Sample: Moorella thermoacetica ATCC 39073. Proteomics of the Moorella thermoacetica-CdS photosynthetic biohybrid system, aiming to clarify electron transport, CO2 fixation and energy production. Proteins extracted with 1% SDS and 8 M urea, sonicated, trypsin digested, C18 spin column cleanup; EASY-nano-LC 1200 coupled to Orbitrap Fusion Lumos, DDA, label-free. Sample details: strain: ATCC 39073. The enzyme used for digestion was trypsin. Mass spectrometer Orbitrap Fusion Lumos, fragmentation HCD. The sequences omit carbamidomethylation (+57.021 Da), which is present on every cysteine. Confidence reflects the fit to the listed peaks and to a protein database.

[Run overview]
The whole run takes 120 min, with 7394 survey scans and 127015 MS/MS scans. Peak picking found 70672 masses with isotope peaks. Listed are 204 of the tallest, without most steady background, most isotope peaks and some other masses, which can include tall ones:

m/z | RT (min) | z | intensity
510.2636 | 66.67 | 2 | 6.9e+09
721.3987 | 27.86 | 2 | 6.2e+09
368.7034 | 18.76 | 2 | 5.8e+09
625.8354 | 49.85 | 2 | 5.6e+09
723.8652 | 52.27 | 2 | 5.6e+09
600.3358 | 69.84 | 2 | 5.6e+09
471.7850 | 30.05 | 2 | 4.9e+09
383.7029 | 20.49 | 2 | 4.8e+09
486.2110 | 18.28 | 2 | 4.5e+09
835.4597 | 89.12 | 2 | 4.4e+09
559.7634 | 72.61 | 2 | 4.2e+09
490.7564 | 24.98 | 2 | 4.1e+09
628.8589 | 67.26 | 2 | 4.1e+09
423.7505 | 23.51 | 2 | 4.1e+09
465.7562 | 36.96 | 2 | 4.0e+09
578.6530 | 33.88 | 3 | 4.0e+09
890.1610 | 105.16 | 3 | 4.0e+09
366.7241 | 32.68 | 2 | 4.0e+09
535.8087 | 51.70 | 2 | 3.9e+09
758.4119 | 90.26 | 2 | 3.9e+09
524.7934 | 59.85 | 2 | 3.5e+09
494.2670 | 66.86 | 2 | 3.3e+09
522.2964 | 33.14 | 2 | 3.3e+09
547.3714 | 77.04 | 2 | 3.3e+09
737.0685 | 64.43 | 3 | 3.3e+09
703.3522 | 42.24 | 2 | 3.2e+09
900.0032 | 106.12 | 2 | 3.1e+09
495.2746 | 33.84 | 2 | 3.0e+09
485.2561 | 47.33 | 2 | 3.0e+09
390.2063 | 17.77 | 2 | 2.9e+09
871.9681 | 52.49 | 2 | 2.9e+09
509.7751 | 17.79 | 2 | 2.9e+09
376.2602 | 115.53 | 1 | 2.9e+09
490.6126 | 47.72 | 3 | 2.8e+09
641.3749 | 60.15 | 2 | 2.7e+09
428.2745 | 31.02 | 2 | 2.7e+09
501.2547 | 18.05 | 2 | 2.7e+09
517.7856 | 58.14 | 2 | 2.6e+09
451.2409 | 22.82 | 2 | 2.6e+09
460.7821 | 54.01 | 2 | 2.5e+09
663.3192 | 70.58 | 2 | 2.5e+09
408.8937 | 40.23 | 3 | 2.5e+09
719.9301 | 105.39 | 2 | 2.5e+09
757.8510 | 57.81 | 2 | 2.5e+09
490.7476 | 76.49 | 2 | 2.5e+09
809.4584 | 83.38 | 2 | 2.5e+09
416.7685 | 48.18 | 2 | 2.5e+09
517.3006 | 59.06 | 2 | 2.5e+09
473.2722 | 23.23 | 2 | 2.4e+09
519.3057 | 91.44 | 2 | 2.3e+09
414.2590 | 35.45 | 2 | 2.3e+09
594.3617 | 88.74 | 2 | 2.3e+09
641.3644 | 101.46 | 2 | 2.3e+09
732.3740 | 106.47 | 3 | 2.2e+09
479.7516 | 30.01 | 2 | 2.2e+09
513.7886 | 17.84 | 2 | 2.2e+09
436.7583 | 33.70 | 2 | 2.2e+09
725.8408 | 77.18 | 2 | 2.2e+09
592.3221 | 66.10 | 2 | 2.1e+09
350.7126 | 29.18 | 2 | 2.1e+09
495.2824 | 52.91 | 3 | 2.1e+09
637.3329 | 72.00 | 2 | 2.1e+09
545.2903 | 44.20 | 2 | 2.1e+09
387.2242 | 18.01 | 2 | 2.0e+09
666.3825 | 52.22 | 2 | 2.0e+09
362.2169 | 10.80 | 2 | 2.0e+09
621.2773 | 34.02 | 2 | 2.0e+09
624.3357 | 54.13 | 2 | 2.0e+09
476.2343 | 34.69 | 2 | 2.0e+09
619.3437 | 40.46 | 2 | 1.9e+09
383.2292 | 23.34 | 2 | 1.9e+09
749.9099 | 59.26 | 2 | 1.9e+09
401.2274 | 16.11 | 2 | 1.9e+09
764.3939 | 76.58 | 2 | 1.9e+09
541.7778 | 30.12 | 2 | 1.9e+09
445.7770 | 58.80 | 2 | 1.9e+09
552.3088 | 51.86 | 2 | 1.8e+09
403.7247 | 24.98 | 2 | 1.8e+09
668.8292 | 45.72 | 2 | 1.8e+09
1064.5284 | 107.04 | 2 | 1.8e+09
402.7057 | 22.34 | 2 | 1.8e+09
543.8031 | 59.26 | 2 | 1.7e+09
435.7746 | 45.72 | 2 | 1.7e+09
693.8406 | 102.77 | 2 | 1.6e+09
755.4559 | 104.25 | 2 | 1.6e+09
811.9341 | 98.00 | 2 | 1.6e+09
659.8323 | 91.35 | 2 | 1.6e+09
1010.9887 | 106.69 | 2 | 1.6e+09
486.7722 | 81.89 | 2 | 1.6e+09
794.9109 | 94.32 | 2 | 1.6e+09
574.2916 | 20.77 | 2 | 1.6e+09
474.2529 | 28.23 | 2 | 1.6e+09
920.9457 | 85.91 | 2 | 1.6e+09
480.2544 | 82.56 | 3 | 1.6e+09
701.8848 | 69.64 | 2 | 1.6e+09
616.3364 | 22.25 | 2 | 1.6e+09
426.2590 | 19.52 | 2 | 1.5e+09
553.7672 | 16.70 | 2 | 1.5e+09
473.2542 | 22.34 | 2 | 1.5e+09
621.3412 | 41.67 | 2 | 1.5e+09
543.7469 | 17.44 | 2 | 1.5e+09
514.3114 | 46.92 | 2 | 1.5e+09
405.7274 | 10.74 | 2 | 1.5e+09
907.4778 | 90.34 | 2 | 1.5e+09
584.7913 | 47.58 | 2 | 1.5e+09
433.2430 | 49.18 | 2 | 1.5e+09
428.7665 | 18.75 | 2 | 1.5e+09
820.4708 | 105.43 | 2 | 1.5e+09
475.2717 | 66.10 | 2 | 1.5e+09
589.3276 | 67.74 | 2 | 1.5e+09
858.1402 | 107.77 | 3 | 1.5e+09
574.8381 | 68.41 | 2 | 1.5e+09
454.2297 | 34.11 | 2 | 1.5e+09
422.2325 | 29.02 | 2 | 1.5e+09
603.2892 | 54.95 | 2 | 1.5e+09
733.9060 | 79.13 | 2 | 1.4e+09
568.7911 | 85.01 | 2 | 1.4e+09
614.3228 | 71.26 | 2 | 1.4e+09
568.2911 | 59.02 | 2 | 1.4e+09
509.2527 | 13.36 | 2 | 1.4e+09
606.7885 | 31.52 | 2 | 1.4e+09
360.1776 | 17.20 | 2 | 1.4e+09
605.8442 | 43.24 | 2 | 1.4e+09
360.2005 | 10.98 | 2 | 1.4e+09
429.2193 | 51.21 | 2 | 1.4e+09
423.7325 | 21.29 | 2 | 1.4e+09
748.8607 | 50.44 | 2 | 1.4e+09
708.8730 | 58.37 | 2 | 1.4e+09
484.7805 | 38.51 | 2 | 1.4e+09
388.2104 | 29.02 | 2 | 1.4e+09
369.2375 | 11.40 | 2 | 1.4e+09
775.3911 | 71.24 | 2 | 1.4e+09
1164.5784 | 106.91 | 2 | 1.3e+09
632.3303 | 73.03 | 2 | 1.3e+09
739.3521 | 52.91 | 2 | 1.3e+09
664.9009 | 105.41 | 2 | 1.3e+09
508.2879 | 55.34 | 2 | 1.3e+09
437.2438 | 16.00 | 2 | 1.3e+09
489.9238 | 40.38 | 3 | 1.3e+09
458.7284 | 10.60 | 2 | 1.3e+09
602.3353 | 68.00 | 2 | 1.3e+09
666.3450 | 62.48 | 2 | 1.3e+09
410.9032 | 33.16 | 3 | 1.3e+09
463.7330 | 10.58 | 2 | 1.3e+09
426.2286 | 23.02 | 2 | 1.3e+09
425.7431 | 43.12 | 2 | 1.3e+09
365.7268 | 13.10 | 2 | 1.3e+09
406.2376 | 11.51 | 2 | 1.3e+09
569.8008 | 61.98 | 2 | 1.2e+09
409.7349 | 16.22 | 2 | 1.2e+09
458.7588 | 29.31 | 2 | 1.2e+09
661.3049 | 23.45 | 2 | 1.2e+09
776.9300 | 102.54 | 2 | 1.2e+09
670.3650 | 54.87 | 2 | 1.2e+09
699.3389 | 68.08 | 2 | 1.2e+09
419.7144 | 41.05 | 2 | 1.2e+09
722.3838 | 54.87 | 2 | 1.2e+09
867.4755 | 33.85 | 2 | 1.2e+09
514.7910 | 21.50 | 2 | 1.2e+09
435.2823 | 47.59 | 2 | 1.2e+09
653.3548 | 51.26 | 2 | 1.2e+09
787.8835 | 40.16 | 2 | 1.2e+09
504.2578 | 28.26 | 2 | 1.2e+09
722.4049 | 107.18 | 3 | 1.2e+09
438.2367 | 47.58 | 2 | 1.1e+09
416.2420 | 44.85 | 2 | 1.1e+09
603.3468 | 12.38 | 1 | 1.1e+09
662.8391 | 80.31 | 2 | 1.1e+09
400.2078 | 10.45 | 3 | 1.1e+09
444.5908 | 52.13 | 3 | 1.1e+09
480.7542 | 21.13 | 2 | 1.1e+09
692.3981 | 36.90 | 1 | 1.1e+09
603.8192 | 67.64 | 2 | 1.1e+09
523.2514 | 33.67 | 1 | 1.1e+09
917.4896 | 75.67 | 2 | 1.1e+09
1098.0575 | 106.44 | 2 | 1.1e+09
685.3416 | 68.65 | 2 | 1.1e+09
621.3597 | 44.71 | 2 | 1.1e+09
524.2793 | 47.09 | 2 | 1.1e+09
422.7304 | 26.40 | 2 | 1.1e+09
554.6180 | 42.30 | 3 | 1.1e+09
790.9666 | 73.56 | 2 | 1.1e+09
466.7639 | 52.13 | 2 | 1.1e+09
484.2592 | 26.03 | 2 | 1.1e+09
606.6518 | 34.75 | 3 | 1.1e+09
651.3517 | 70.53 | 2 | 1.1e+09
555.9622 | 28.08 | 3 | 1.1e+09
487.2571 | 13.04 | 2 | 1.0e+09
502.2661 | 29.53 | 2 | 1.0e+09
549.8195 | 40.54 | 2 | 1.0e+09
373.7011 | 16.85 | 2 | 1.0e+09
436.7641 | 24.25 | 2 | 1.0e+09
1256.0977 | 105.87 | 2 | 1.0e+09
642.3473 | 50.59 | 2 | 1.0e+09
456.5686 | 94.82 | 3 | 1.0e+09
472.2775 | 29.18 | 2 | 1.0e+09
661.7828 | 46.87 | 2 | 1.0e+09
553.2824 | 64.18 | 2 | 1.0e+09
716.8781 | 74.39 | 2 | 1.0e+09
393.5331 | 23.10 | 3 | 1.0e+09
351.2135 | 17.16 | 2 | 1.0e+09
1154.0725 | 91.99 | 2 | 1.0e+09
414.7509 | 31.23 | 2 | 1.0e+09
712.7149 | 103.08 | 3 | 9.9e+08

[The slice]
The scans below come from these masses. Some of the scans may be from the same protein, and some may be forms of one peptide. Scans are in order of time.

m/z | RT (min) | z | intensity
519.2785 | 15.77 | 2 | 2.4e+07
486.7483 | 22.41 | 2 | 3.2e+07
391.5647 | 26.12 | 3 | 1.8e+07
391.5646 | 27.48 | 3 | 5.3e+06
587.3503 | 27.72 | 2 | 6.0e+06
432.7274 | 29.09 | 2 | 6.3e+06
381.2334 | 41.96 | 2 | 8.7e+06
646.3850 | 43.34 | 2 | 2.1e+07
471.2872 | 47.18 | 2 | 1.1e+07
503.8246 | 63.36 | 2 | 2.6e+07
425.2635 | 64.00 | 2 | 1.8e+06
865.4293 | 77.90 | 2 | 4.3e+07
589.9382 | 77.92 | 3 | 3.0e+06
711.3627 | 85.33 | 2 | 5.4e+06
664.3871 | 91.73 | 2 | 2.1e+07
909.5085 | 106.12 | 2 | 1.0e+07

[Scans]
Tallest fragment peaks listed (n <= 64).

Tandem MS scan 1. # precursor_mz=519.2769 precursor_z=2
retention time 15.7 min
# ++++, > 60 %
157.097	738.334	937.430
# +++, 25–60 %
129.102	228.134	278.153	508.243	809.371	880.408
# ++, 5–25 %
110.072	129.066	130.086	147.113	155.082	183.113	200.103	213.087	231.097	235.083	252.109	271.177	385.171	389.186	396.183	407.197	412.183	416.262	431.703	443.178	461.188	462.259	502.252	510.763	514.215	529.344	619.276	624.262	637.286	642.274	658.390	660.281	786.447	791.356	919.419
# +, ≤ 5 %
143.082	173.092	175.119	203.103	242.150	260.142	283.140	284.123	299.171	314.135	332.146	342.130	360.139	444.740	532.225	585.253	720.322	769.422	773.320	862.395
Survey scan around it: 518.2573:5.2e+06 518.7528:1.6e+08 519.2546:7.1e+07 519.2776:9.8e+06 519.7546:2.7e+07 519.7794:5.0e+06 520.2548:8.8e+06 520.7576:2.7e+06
Potential peptides: {"NHQEIAIGR": 0.90}
Fragment assignments: 786.447 y7, 252.109 b2, 658.390 y6, 235.083 b2-NH3, 529.344 y5, 462.259 y8^2+, 510.763 precursor-NH3^2+, 110.072 immonium H, 416.262 y4, 769.422 y7-NH3, 175.119 y1
Probably co-isolated: VGAATETEMK, 2+, precursor 518.75. Ions: 147.113 y1, 157.097 b2, 228.134 b3, 278.153 y2, 299.171 b4, 407.197 y3, 508.243 y4, 637.286 y5, 738.334 y6, 809.371 y7, 880.408 y8, 937.430 y9

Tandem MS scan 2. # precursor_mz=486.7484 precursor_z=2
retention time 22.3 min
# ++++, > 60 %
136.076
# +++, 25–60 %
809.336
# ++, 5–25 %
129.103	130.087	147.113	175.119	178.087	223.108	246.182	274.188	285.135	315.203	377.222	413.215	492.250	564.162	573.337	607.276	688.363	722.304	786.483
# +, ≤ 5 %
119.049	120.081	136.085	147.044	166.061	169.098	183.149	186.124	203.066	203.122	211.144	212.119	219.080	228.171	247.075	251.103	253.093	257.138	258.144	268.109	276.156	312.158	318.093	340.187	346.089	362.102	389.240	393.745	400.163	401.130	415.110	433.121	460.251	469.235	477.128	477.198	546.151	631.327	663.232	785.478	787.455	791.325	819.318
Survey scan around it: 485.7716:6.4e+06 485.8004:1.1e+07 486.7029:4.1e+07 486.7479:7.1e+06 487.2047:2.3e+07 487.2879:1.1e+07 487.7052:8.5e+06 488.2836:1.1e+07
Potential peptides: {"FHDLGEVR": 0.99}
Fragment assignments: 688.363 y6, 274.188 y2, 413.215 y7^2+, 573.337 y5, 285.135 b2, 175.119 y1, 257.138 a2, 460.251 y4, 400.163 b3, 120.081 immonium F

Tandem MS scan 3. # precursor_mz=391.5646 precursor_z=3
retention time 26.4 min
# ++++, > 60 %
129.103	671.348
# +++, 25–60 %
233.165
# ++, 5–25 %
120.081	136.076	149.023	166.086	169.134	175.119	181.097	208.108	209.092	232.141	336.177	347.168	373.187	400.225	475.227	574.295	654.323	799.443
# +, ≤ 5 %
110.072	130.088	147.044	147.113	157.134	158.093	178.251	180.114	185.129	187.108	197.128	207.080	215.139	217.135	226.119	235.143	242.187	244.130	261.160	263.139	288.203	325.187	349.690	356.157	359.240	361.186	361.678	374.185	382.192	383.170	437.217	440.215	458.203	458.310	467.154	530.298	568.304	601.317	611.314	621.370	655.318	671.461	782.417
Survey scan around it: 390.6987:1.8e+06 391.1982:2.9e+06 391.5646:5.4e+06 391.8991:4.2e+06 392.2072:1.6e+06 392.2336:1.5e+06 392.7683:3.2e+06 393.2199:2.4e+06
Potential peptides: {"IFIKPVQDGR": 0.99}
Fragment assignments: 671.348 y6, 233.165 a2, 232.141 y2, 120.081 immonium F, 175.119 y1, 799.443 y7, 400.225 y7^2+, 475.227 y4, 574.295 y5, 336.177 y6^2+, 347.168 y3, 654.323 y6-NH3, 169.134 PV-CO internal, 261.160 b2, 242.187 IK internal, 158.093 y1-NH3, 440.215 PVQD internal, 197.128 PV internal, 458.203 y4-NH3, 325.187 PVQ internal, 530.298 y9^2+, 782.417 y7-NH3

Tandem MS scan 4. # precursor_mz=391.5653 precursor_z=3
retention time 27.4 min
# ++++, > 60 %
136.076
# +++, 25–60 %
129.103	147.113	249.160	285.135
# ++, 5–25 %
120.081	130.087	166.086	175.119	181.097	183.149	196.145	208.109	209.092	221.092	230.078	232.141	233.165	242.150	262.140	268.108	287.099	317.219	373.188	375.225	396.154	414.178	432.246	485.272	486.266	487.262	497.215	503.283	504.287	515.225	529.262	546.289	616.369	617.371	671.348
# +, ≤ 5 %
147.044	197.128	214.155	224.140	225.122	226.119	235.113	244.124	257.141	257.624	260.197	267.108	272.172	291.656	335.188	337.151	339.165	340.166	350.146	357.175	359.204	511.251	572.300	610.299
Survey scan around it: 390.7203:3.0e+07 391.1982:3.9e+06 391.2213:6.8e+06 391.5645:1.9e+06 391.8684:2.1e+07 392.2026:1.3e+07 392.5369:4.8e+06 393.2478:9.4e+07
The same precursor as scan 3. Shared peaks include that scan's y1, y2 and y6.
Potential peptides: {"IFIKPVQDGR": 0.60}
Fragment assignments: 120.081 immonium F, 671.348 y6, 232.141 y2, 233.165 a2, 175.119 y1
Probably co-isolated: FHETLNDGLK, 3+, precursor 391.87. Ions: 147.113 y1, 260.197 y2, 285.135 b2, 317.219 y3, 414.178 b3, 432.246 y4, 515.225 b4, 546.289 y5

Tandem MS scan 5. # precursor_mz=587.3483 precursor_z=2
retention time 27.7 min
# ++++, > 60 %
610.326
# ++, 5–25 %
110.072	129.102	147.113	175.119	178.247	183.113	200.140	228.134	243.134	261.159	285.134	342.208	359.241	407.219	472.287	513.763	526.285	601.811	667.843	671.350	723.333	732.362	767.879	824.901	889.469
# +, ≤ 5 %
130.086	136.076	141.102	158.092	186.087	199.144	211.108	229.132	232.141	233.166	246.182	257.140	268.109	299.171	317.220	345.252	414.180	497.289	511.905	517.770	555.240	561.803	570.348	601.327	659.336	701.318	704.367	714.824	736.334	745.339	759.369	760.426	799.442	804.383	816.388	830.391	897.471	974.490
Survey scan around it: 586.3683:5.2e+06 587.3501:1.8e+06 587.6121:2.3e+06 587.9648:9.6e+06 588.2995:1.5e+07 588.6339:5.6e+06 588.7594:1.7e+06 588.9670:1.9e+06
Potential peptides: {"IFIKPVQDGR with an M+1 precursor": 0.55}
Fragment assignments: 175.119 y1, 671.350 y6, 261.159 b2, 232.141 y2, 158.092 y1-NH3, 233.166 a2, 799.442 y7

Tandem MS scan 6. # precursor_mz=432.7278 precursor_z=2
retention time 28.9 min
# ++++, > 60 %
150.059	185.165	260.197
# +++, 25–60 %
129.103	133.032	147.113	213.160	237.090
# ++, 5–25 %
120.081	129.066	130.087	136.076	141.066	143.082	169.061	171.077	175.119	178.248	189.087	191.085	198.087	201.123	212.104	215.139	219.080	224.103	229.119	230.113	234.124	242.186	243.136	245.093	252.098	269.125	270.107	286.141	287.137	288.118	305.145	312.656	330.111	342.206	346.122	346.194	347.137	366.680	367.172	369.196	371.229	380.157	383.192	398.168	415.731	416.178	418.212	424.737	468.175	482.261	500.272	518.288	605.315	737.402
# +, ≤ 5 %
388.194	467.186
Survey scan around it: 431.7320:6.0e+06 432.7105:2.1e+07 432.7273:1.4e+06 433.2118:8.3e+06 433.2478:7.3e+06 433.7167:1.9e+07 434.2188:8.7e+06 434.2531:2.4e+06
Potential peptides: no peptide assigned

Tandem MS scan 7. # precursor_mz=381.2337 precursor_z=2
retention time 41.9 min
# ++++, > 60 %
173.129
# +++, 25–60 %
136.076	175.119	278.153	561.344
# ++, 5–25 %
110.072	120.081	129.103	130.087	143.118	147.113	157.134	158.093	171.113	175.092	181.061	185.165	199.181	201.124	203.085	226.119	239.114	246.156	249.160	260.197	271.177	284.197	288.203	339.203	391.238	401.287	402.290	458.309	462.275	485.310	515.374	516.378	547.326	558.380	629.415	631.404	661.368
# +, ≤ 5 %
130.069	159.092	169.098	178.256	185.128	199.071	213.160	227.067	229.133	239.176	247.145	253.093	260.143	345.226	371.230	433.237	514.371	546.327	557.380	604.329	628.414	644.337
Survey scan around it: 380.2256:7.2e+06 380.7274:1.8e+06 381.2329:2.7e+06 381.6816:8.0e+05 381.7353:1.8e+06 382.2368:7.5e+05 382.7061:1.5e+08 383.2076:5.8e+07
Potential peptides: {"SLVAIMK": 0.99}
Fragment assignments: 173.129 a2, 561.344 y5, 278.153 y2, 201.124 b2, 462.275 y4, 147.113 y1, 284.197 LVA internal, 129.103 y1-H2O, 391.238 y3, 130.087 y1-NH3, 371.230 b4, 260.143 y2-H2O

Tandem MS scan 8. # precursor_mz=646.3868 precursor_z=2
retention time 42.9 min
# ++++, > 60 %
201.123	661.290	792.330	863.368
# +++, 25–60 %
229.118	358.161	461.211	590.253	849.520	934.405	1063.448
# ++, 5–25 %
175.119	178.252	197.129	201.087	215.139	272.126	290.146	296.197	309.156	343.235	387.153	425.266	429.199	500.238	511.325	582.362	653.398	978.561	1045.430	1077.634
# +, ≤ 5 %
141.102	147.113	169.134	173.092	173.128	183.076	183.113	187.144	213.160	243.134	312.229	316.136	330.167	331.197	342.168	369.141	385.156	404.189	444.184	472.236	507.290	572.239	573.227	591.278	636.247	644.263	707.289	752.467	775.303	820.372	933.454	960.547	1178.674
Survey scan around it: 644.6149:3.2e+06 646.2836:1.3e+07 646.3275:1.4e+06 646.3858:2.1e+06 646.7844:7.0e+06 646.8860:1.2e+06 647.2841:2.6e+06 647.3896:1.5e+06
Potential peptides: {"ITVEPVAAPAPVK": 0.99}
Fragment assignments: 849.520 y9, 511.325 y5, 296.197 b3-H2O, 197.129 b2-H2O, 978.561 y10, 215.139 b2, 653.398 y7, 425.266 y9^2+, 1077.634 y11, 343.235 y3, 582.362 y6, 187.144 a2, 147.113 y1, 752.467 y8, 960.547 y10-H2O, 1178.674 y12
Probably co-isolated: DIEAAMAEGNDR, 2+, precursor 646.28. Ions: 175.119 y1, 229.118 b2, 290.146 y2, 358.161 b3, 404.189 y3, 429.199 b4, 461.211 y4, 500.238 b5, 590.253 y5, 661.290 y6, 792.330 y7, 863.368 y8, 934.405 y9, 1063.448 y10

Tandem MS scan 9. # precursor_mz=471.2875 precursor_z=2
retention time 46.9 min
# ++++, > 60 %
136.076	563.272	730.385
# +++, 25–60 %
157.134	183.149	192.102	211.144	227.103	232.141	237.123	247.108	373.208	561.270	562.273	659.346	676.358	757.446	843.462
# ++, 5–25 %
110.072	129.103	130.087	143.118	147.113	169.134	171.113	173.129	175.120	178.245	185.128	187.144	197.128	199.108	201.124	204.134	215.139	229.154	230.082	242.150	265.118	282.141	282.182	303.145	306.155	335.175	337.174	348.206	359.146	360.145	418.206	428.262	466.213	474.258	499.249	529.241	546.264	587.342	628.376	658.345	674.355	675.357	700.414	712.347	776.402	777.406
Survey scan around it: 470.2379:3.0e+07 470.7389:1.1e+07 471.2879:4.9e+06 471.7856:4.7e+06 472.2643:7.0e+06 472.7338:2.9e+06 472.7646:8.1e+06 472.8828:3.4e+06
Potential peptides: {"ALGLLTPEK": 0.99}
Fragment assignments: 757.446 y7, 157.134 a2, 373.208 y3, 129.103 y1-H2O, 185.128 b2, 242.150 b3, 147.113 y1, 474.258 y4, 587.342 y5, 130.087 y1-NH3

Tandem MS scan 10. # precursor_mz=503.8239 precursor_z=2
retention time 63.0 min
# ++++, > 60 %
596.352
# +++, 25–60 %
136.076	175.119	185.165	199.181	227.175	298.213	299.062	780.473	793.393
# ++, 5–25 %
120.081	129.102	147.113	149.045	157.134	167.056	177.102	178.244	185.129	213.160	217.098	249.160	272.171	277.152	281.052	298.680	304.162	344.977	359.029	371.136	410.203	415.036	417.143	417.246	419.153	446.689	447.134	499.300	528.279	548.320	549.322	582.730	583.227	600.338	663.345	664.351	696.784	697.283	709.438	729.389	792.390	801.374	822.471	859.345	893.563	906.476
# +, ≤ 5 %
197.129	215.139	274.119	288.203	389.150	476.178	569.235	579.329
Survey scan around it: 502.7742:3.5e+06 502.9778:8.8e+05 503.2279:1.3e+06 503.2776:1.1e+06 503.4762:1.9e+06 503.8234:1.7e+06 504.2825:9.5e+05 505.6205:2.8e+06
Potential peptides: {"ILALPGPGIR": 0.99}
Fragment assignments: 596.352 y6, 780.473 y8, 298.213 b3, 227.175 b2, 175.119 y1, 199.181 a2, 499.300 y5, 709.438 y7, 298.680 y6^2+, 893.563 y9, 579.329 y6-NH3, 288.203 y2

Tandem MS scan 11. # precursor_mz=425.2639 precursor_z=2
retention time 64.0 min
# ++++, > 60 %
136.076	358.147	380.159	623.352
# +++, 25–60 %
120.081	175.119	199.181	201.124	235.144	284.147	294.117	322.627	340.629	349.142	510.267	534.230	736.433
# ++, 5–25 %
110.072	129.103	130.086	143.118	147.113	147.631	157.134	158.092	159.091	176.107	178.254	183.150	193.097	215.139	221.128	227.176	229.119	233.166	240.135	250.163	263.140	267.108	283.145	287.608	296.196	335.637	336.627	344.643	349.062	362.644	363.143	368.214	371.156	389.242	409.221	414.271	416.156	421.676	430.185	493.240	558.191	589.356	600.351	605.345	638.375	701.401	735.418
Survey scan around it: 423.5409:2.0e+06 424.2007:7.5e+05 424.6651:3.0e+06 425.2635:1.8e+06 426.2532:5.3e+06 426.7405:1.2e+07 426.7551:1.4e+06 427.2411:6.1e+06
Potential peptides: {"LLLTFSR": 0.98}
Fragment assignments: 623.352 y5, 199.181 a2, 175.119 y1, 120.081 immonium F, 510.267 y4, 736.433 y6, 227.176 b2, 409.221 y3, 605.345 y5-H2O, 158.092 y1-NH3, 493.240 y4-NH3

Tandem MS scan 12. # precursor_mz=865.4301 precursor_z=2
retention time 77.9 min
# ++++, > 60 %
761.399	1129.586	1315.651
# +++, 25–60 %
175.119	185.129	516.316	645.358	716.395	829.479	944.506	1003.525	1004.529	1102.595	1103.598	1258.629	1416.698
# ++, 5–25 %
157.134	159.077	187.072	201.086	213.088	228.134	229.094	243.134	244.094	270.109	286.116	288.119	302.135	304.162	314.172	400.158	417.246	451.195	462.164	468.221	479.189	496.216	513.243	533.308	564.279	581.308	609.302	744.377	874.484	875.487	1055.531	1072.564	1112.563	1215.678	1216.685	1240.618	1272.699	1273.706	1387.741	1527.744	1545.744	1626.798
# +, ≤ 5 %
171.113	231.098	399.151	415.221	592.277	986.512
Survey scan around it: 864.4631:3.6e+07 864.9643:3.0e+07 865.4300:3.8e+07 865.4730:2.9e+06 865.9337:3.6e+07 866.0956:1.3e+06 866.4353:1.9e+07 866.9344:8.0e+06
Potential peptides: {"LAETGEGQDLAEVLER": 0.90}
Fragment assignments: 1129.586 y10, 1315.651 y12, 944.506 y8, 829.479 y7, 716.395 y6, 1416.698 y13, 185.129 b2, 175.119 y1, 1258.629 y11, 645.358 y5, 516.316 y4, 417.246 y3, 157.134 a2, 1072.564 y9, 314.172 b3, 1545.744 y14, 243.134 LE internal, 304.162 y2, 187.072 GE internal, 1112.563 y10-NH3, 288.119 ETG internal, 201.086 AE internal, 213.088 ET-H2O internal, 302.135 AET internal, 159.077 TG internal, 1240.618 y11-H2O, 1055.531 y9-NH3, 270.109 ETG-H2O internal, 1527.744 y14-H2O, 244.094 QD internal, 231.098 ET internal, 415.221 b4

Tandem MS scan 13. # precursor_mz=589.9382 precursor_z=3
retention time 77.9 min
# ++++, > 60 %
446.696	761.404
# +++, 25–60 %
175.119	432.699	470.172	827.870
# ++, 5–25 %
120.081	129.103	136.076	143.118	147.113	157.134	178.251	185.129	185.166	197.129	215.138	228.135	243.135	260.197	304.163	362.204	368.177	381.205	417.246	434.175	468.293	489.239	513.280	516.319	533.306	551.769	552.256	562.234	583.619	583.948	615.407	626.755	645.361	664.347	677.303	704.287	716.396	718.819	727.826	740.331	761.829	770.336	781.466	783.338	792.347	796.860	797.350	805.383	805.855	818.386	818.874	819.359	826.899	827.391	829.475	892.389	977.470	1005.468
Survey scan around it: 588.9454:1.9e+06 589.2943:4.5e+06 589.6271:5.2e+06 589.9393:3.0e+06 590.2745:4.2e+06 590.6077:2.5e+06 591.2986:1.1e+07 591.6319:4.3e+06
Compared with scan 12, this peptide measures about 37.95 Da heavier. The peaks in common include scan 12's b2, y1, y2, y3, y4, y5, y6 and y7.
Potential peptides: {"LAETGEGQDLAEVLER, carrying a calcium ion in place of two protons (+37.947 Da) at an undetermined site": 0.90}
Fragment assignments: 827.870 y15^2+, 175.119 y1, 157.134 a2, 716.396 y6, 185.129 b2, 792.347 y14^2+, 829.475 y7, 727.826 y13^2+, 783.338 y14-H2O^2+, 819.359 y15-NH3^2+, 645.361 y5, 516.319 y4, 677.303 y12^2+, 417.246 y3, 718.819 y13-H2O^2+, 304.163 y2

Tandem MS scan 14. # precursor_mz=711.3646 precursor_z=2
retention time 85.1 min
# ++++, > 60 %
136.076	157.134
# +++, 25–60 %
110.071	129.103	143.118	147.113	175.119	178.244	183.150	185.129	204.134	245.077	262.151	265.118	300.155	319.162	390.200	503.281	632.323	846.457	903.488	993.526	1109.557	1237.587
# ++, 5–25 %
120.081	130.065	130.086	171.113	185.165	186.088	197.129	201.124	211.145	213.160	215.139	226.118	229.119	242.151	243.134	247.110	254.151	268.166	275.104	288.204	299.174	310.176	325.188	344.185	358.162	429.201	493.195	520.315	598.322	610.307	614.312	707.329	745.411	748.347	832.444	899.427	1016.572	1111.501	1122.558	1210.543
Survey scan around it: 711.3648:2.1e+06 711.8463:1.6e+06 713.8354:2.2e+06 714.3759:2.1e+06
Potential peptides: {"ALDEFTLEIADGK": 0.99}
Fragment assignments: 157.134 a2, 846.457 y8, 390.200 y4, 300.155 b3, 204.134 y2, 503.281 y5, 185.129 b2, 632.323 y6, 1237.587 y11, 129.103 y1-H2O, 993.526 y9, 319.162 y3, 147.113 y1, 120.081 immonium F, 745.411 y7, 429.201 b4, 130.086 y1-NH3, 344.185 TLE internal, 1122.558 y10, 358.162 LDE internal, 493.195 DEFT internal, 614.312 y6-H2O

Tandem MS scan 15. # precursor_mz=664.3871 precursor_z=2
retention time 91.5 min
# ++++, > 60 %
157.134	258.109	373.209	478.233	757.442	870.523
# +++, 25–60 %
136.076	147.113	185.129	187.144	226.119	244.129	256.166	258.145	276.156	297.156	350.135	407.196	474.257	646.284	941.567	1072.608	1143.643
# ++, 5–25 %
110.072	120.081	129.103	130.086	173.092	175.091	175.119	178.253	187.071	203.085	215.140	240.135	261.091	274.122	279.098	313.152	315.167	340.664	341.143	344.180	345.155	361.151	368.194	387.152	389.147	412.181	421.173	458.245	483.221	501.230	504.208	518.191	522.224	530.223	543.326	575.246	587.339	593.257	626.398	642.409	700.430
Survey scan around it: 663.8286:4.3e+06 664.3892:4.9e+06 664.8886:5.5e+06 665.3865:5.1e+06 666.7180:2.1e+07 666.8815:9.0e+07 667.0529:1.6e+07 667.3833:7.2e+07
Compared with scan 9, the neutral mass is about 386.20 Da heavier. The peaks in common include scan 9's b2, y1, y3, y4, y5 and y7.
Potential peptides: {"ALAMALGLLTPEK": 0.99}
Fragment assignments: 373.209 y3, 157.134 a2, 757.442 y7, 870.523 y8, 276.156 y2, 185.129 b2, 256.166 b3, 941.567 y9, 258.145 y2-H2O, 474.257 y4, 147.113 y1, 1143.643 y11, 187.144 LT-CO internal, 1072.608 y10, 215.140 LT internal, 129.103 y1-H2O, 203.085 AM internal, 175.091 AM-CO internal, 274.122 AMA internal, 587.339 y5, 700.430 y6, 130.086 y1-NH3, 458.245 b5

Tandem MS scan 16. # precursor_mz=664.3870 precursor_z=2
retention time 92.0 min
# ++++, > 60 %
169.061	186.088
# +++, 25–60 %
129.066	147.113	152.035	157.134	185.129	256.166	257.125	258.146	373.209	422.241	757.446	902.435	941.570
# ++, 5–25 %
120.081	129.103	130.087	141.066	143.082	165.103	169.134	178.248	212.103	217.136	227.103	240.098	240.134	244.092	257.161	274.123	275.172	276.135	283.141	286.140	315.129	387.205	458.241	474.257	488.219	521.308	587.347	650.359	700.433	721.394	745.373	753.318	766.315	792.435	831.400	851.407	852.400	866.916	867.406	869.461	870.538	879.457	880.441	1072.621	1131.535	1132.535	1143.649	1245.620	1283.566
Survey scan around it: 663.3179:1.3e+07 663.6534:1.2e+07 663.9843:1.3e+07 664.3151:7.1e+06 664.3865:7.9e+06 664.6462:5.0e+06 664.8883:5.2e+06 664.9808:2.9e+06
Same precursor as scan 15 and at about the same time. Recurring here: scan 15's y4, y5, y6, y7, y8, y9, y10 and y11.
Potential peptides: {"ALAMALGLLTPEK": 0.99}
Fragment assignments: 373.209 y3, 757.446 y7, 941.570 y9, 256.166 b3, 157.134 a2, 258.146 y2-H2O, 185.129 b2, 147.113 y1, 870.538 y8, 474.257 y4, 1143.649 y11, 1072.621 y10, 129.103 y1-H2O, 130.087 y1-NH3, 387.205 b4, 458.241 b5, 587.347 y5, 274.123 AMA internal, 700.433 y6

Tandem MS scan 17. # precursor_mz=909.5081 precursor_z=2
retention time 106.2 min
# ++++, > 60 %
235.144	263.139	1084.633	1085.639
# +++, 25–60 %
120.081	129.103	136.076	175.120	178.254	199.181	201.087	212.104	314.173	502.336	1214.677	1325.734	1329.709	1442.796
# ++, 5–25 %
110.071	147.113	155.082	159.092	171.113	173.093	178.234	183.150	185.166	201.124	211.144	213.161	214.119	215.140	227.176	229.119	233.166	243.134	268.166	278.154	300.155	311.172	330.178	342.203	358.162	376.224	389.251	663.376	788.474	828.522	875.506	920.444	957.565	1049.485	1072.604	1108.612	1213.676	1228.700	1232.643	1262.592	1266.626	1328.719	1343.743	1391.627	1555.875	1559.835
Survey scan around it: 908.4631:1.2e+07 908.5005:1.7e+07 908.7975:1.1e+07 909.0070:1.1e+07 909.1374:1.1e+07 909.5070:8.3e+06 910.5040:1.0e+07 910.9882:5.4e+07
Potential peptides: {"YVLLDEPLSGIDILTR with an M+1 precursor": 0.99}
Fragment assignments: 1085.639 y10 13C, 1084.633 y10, 235.144 a2, 263.139 b2, 136.076 immonium Y, 175.120 y1, 502.336 y4, 1214.677 y11 13C, 1213.676 y11, 1328.719 y12, 376.224 b3, 342.203 LLD internal, 358.162 LDE internal, 389.251 y3

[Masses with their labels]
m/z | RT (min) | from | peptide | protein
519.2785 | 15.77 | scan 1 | NHQEIAIGR | FeoA (Q2RJ92)
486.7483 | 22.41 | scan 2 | FHDLGEVR | DUF4446 domain-containing protein (Q2RFJ7)
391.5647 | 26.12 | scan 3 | IFIKPVQDGR | DUF4446 domain-containing protein (Q2RFJ7)
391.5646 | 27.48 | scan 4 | IFIKPVQDGR (uncertain) | DUF4446 domain-containing protein (Q2RFJ7), if the peptide is right
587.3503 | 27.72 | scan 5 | IFIKPVQDGR with an M+1 precursor (uncertain) | DUF4446 domain-containing protein (Q2RFJ7), if the peptide is right
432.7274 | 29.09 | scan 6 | not assigned | -
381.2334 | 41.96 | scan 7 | SLVAIMK | ABC transporter related protein (Q2RJA1)
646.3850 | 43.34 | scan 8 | ITVEPVAAPAPVK | FeoA (Q2RJ92)
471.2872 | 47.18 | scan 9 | ALGLLTPEK | DUF4446 domain-containing protein (Q2RFJ7)
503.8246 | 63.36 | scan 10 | ILALPGPGIR | FeoA (Q2RJ92)
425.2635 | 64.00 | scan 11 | LLLTFSR | ABC transporter related protein (Q2RJA1)
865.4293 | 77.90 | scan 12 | LAETGEGQDLAEVLER | DUF4446 domain-containing protein (Q2RFJ7)
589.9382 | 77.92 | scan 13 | LAETGEGQDLAEVLER with a calcium ion in place of two protons (+37.947 Da) (unlocalised) | DUF4446 domain-containing protein (Q2RFJ7)
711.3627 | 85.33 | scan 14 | ALDEFTLEIADGK | ABC transporter related protein (Q2RJA1)
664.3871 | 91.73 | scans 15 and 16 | ALAMALGLLTPEK | DUF4446 domain-containing protein (Q2RFJ7)
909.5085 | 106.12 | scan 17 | YVLLDEPLSGIDILTR with an M+1 precursor | ABC transporter related protein (Q2RJA1)

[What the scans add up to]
- Scans 1, 8 and 10: 3 peptides of FeoA (Moth_1183, Q2RJ92). These scans cover residues 14-23, 53-61 and 67-79 of its 92 residues.
- Scans 2, 3, 9, 12, 13, 15 and 16: 5 peptides of DUF4446 domain-containing protein (Moth_2510, Q2RFJ7). These scans cover residues 47-70, 136-145 and 157-169 of its 172 residues. Scans 4 and 5 may belong here too.
- Scans 7, 11, 14 and 17: 4 peptides of ABC transporter related protein (Moth_1174, Q2RJA1). These scans cover residues 16-28, 135-141, 145-160 and 219-225 of its 233 residues.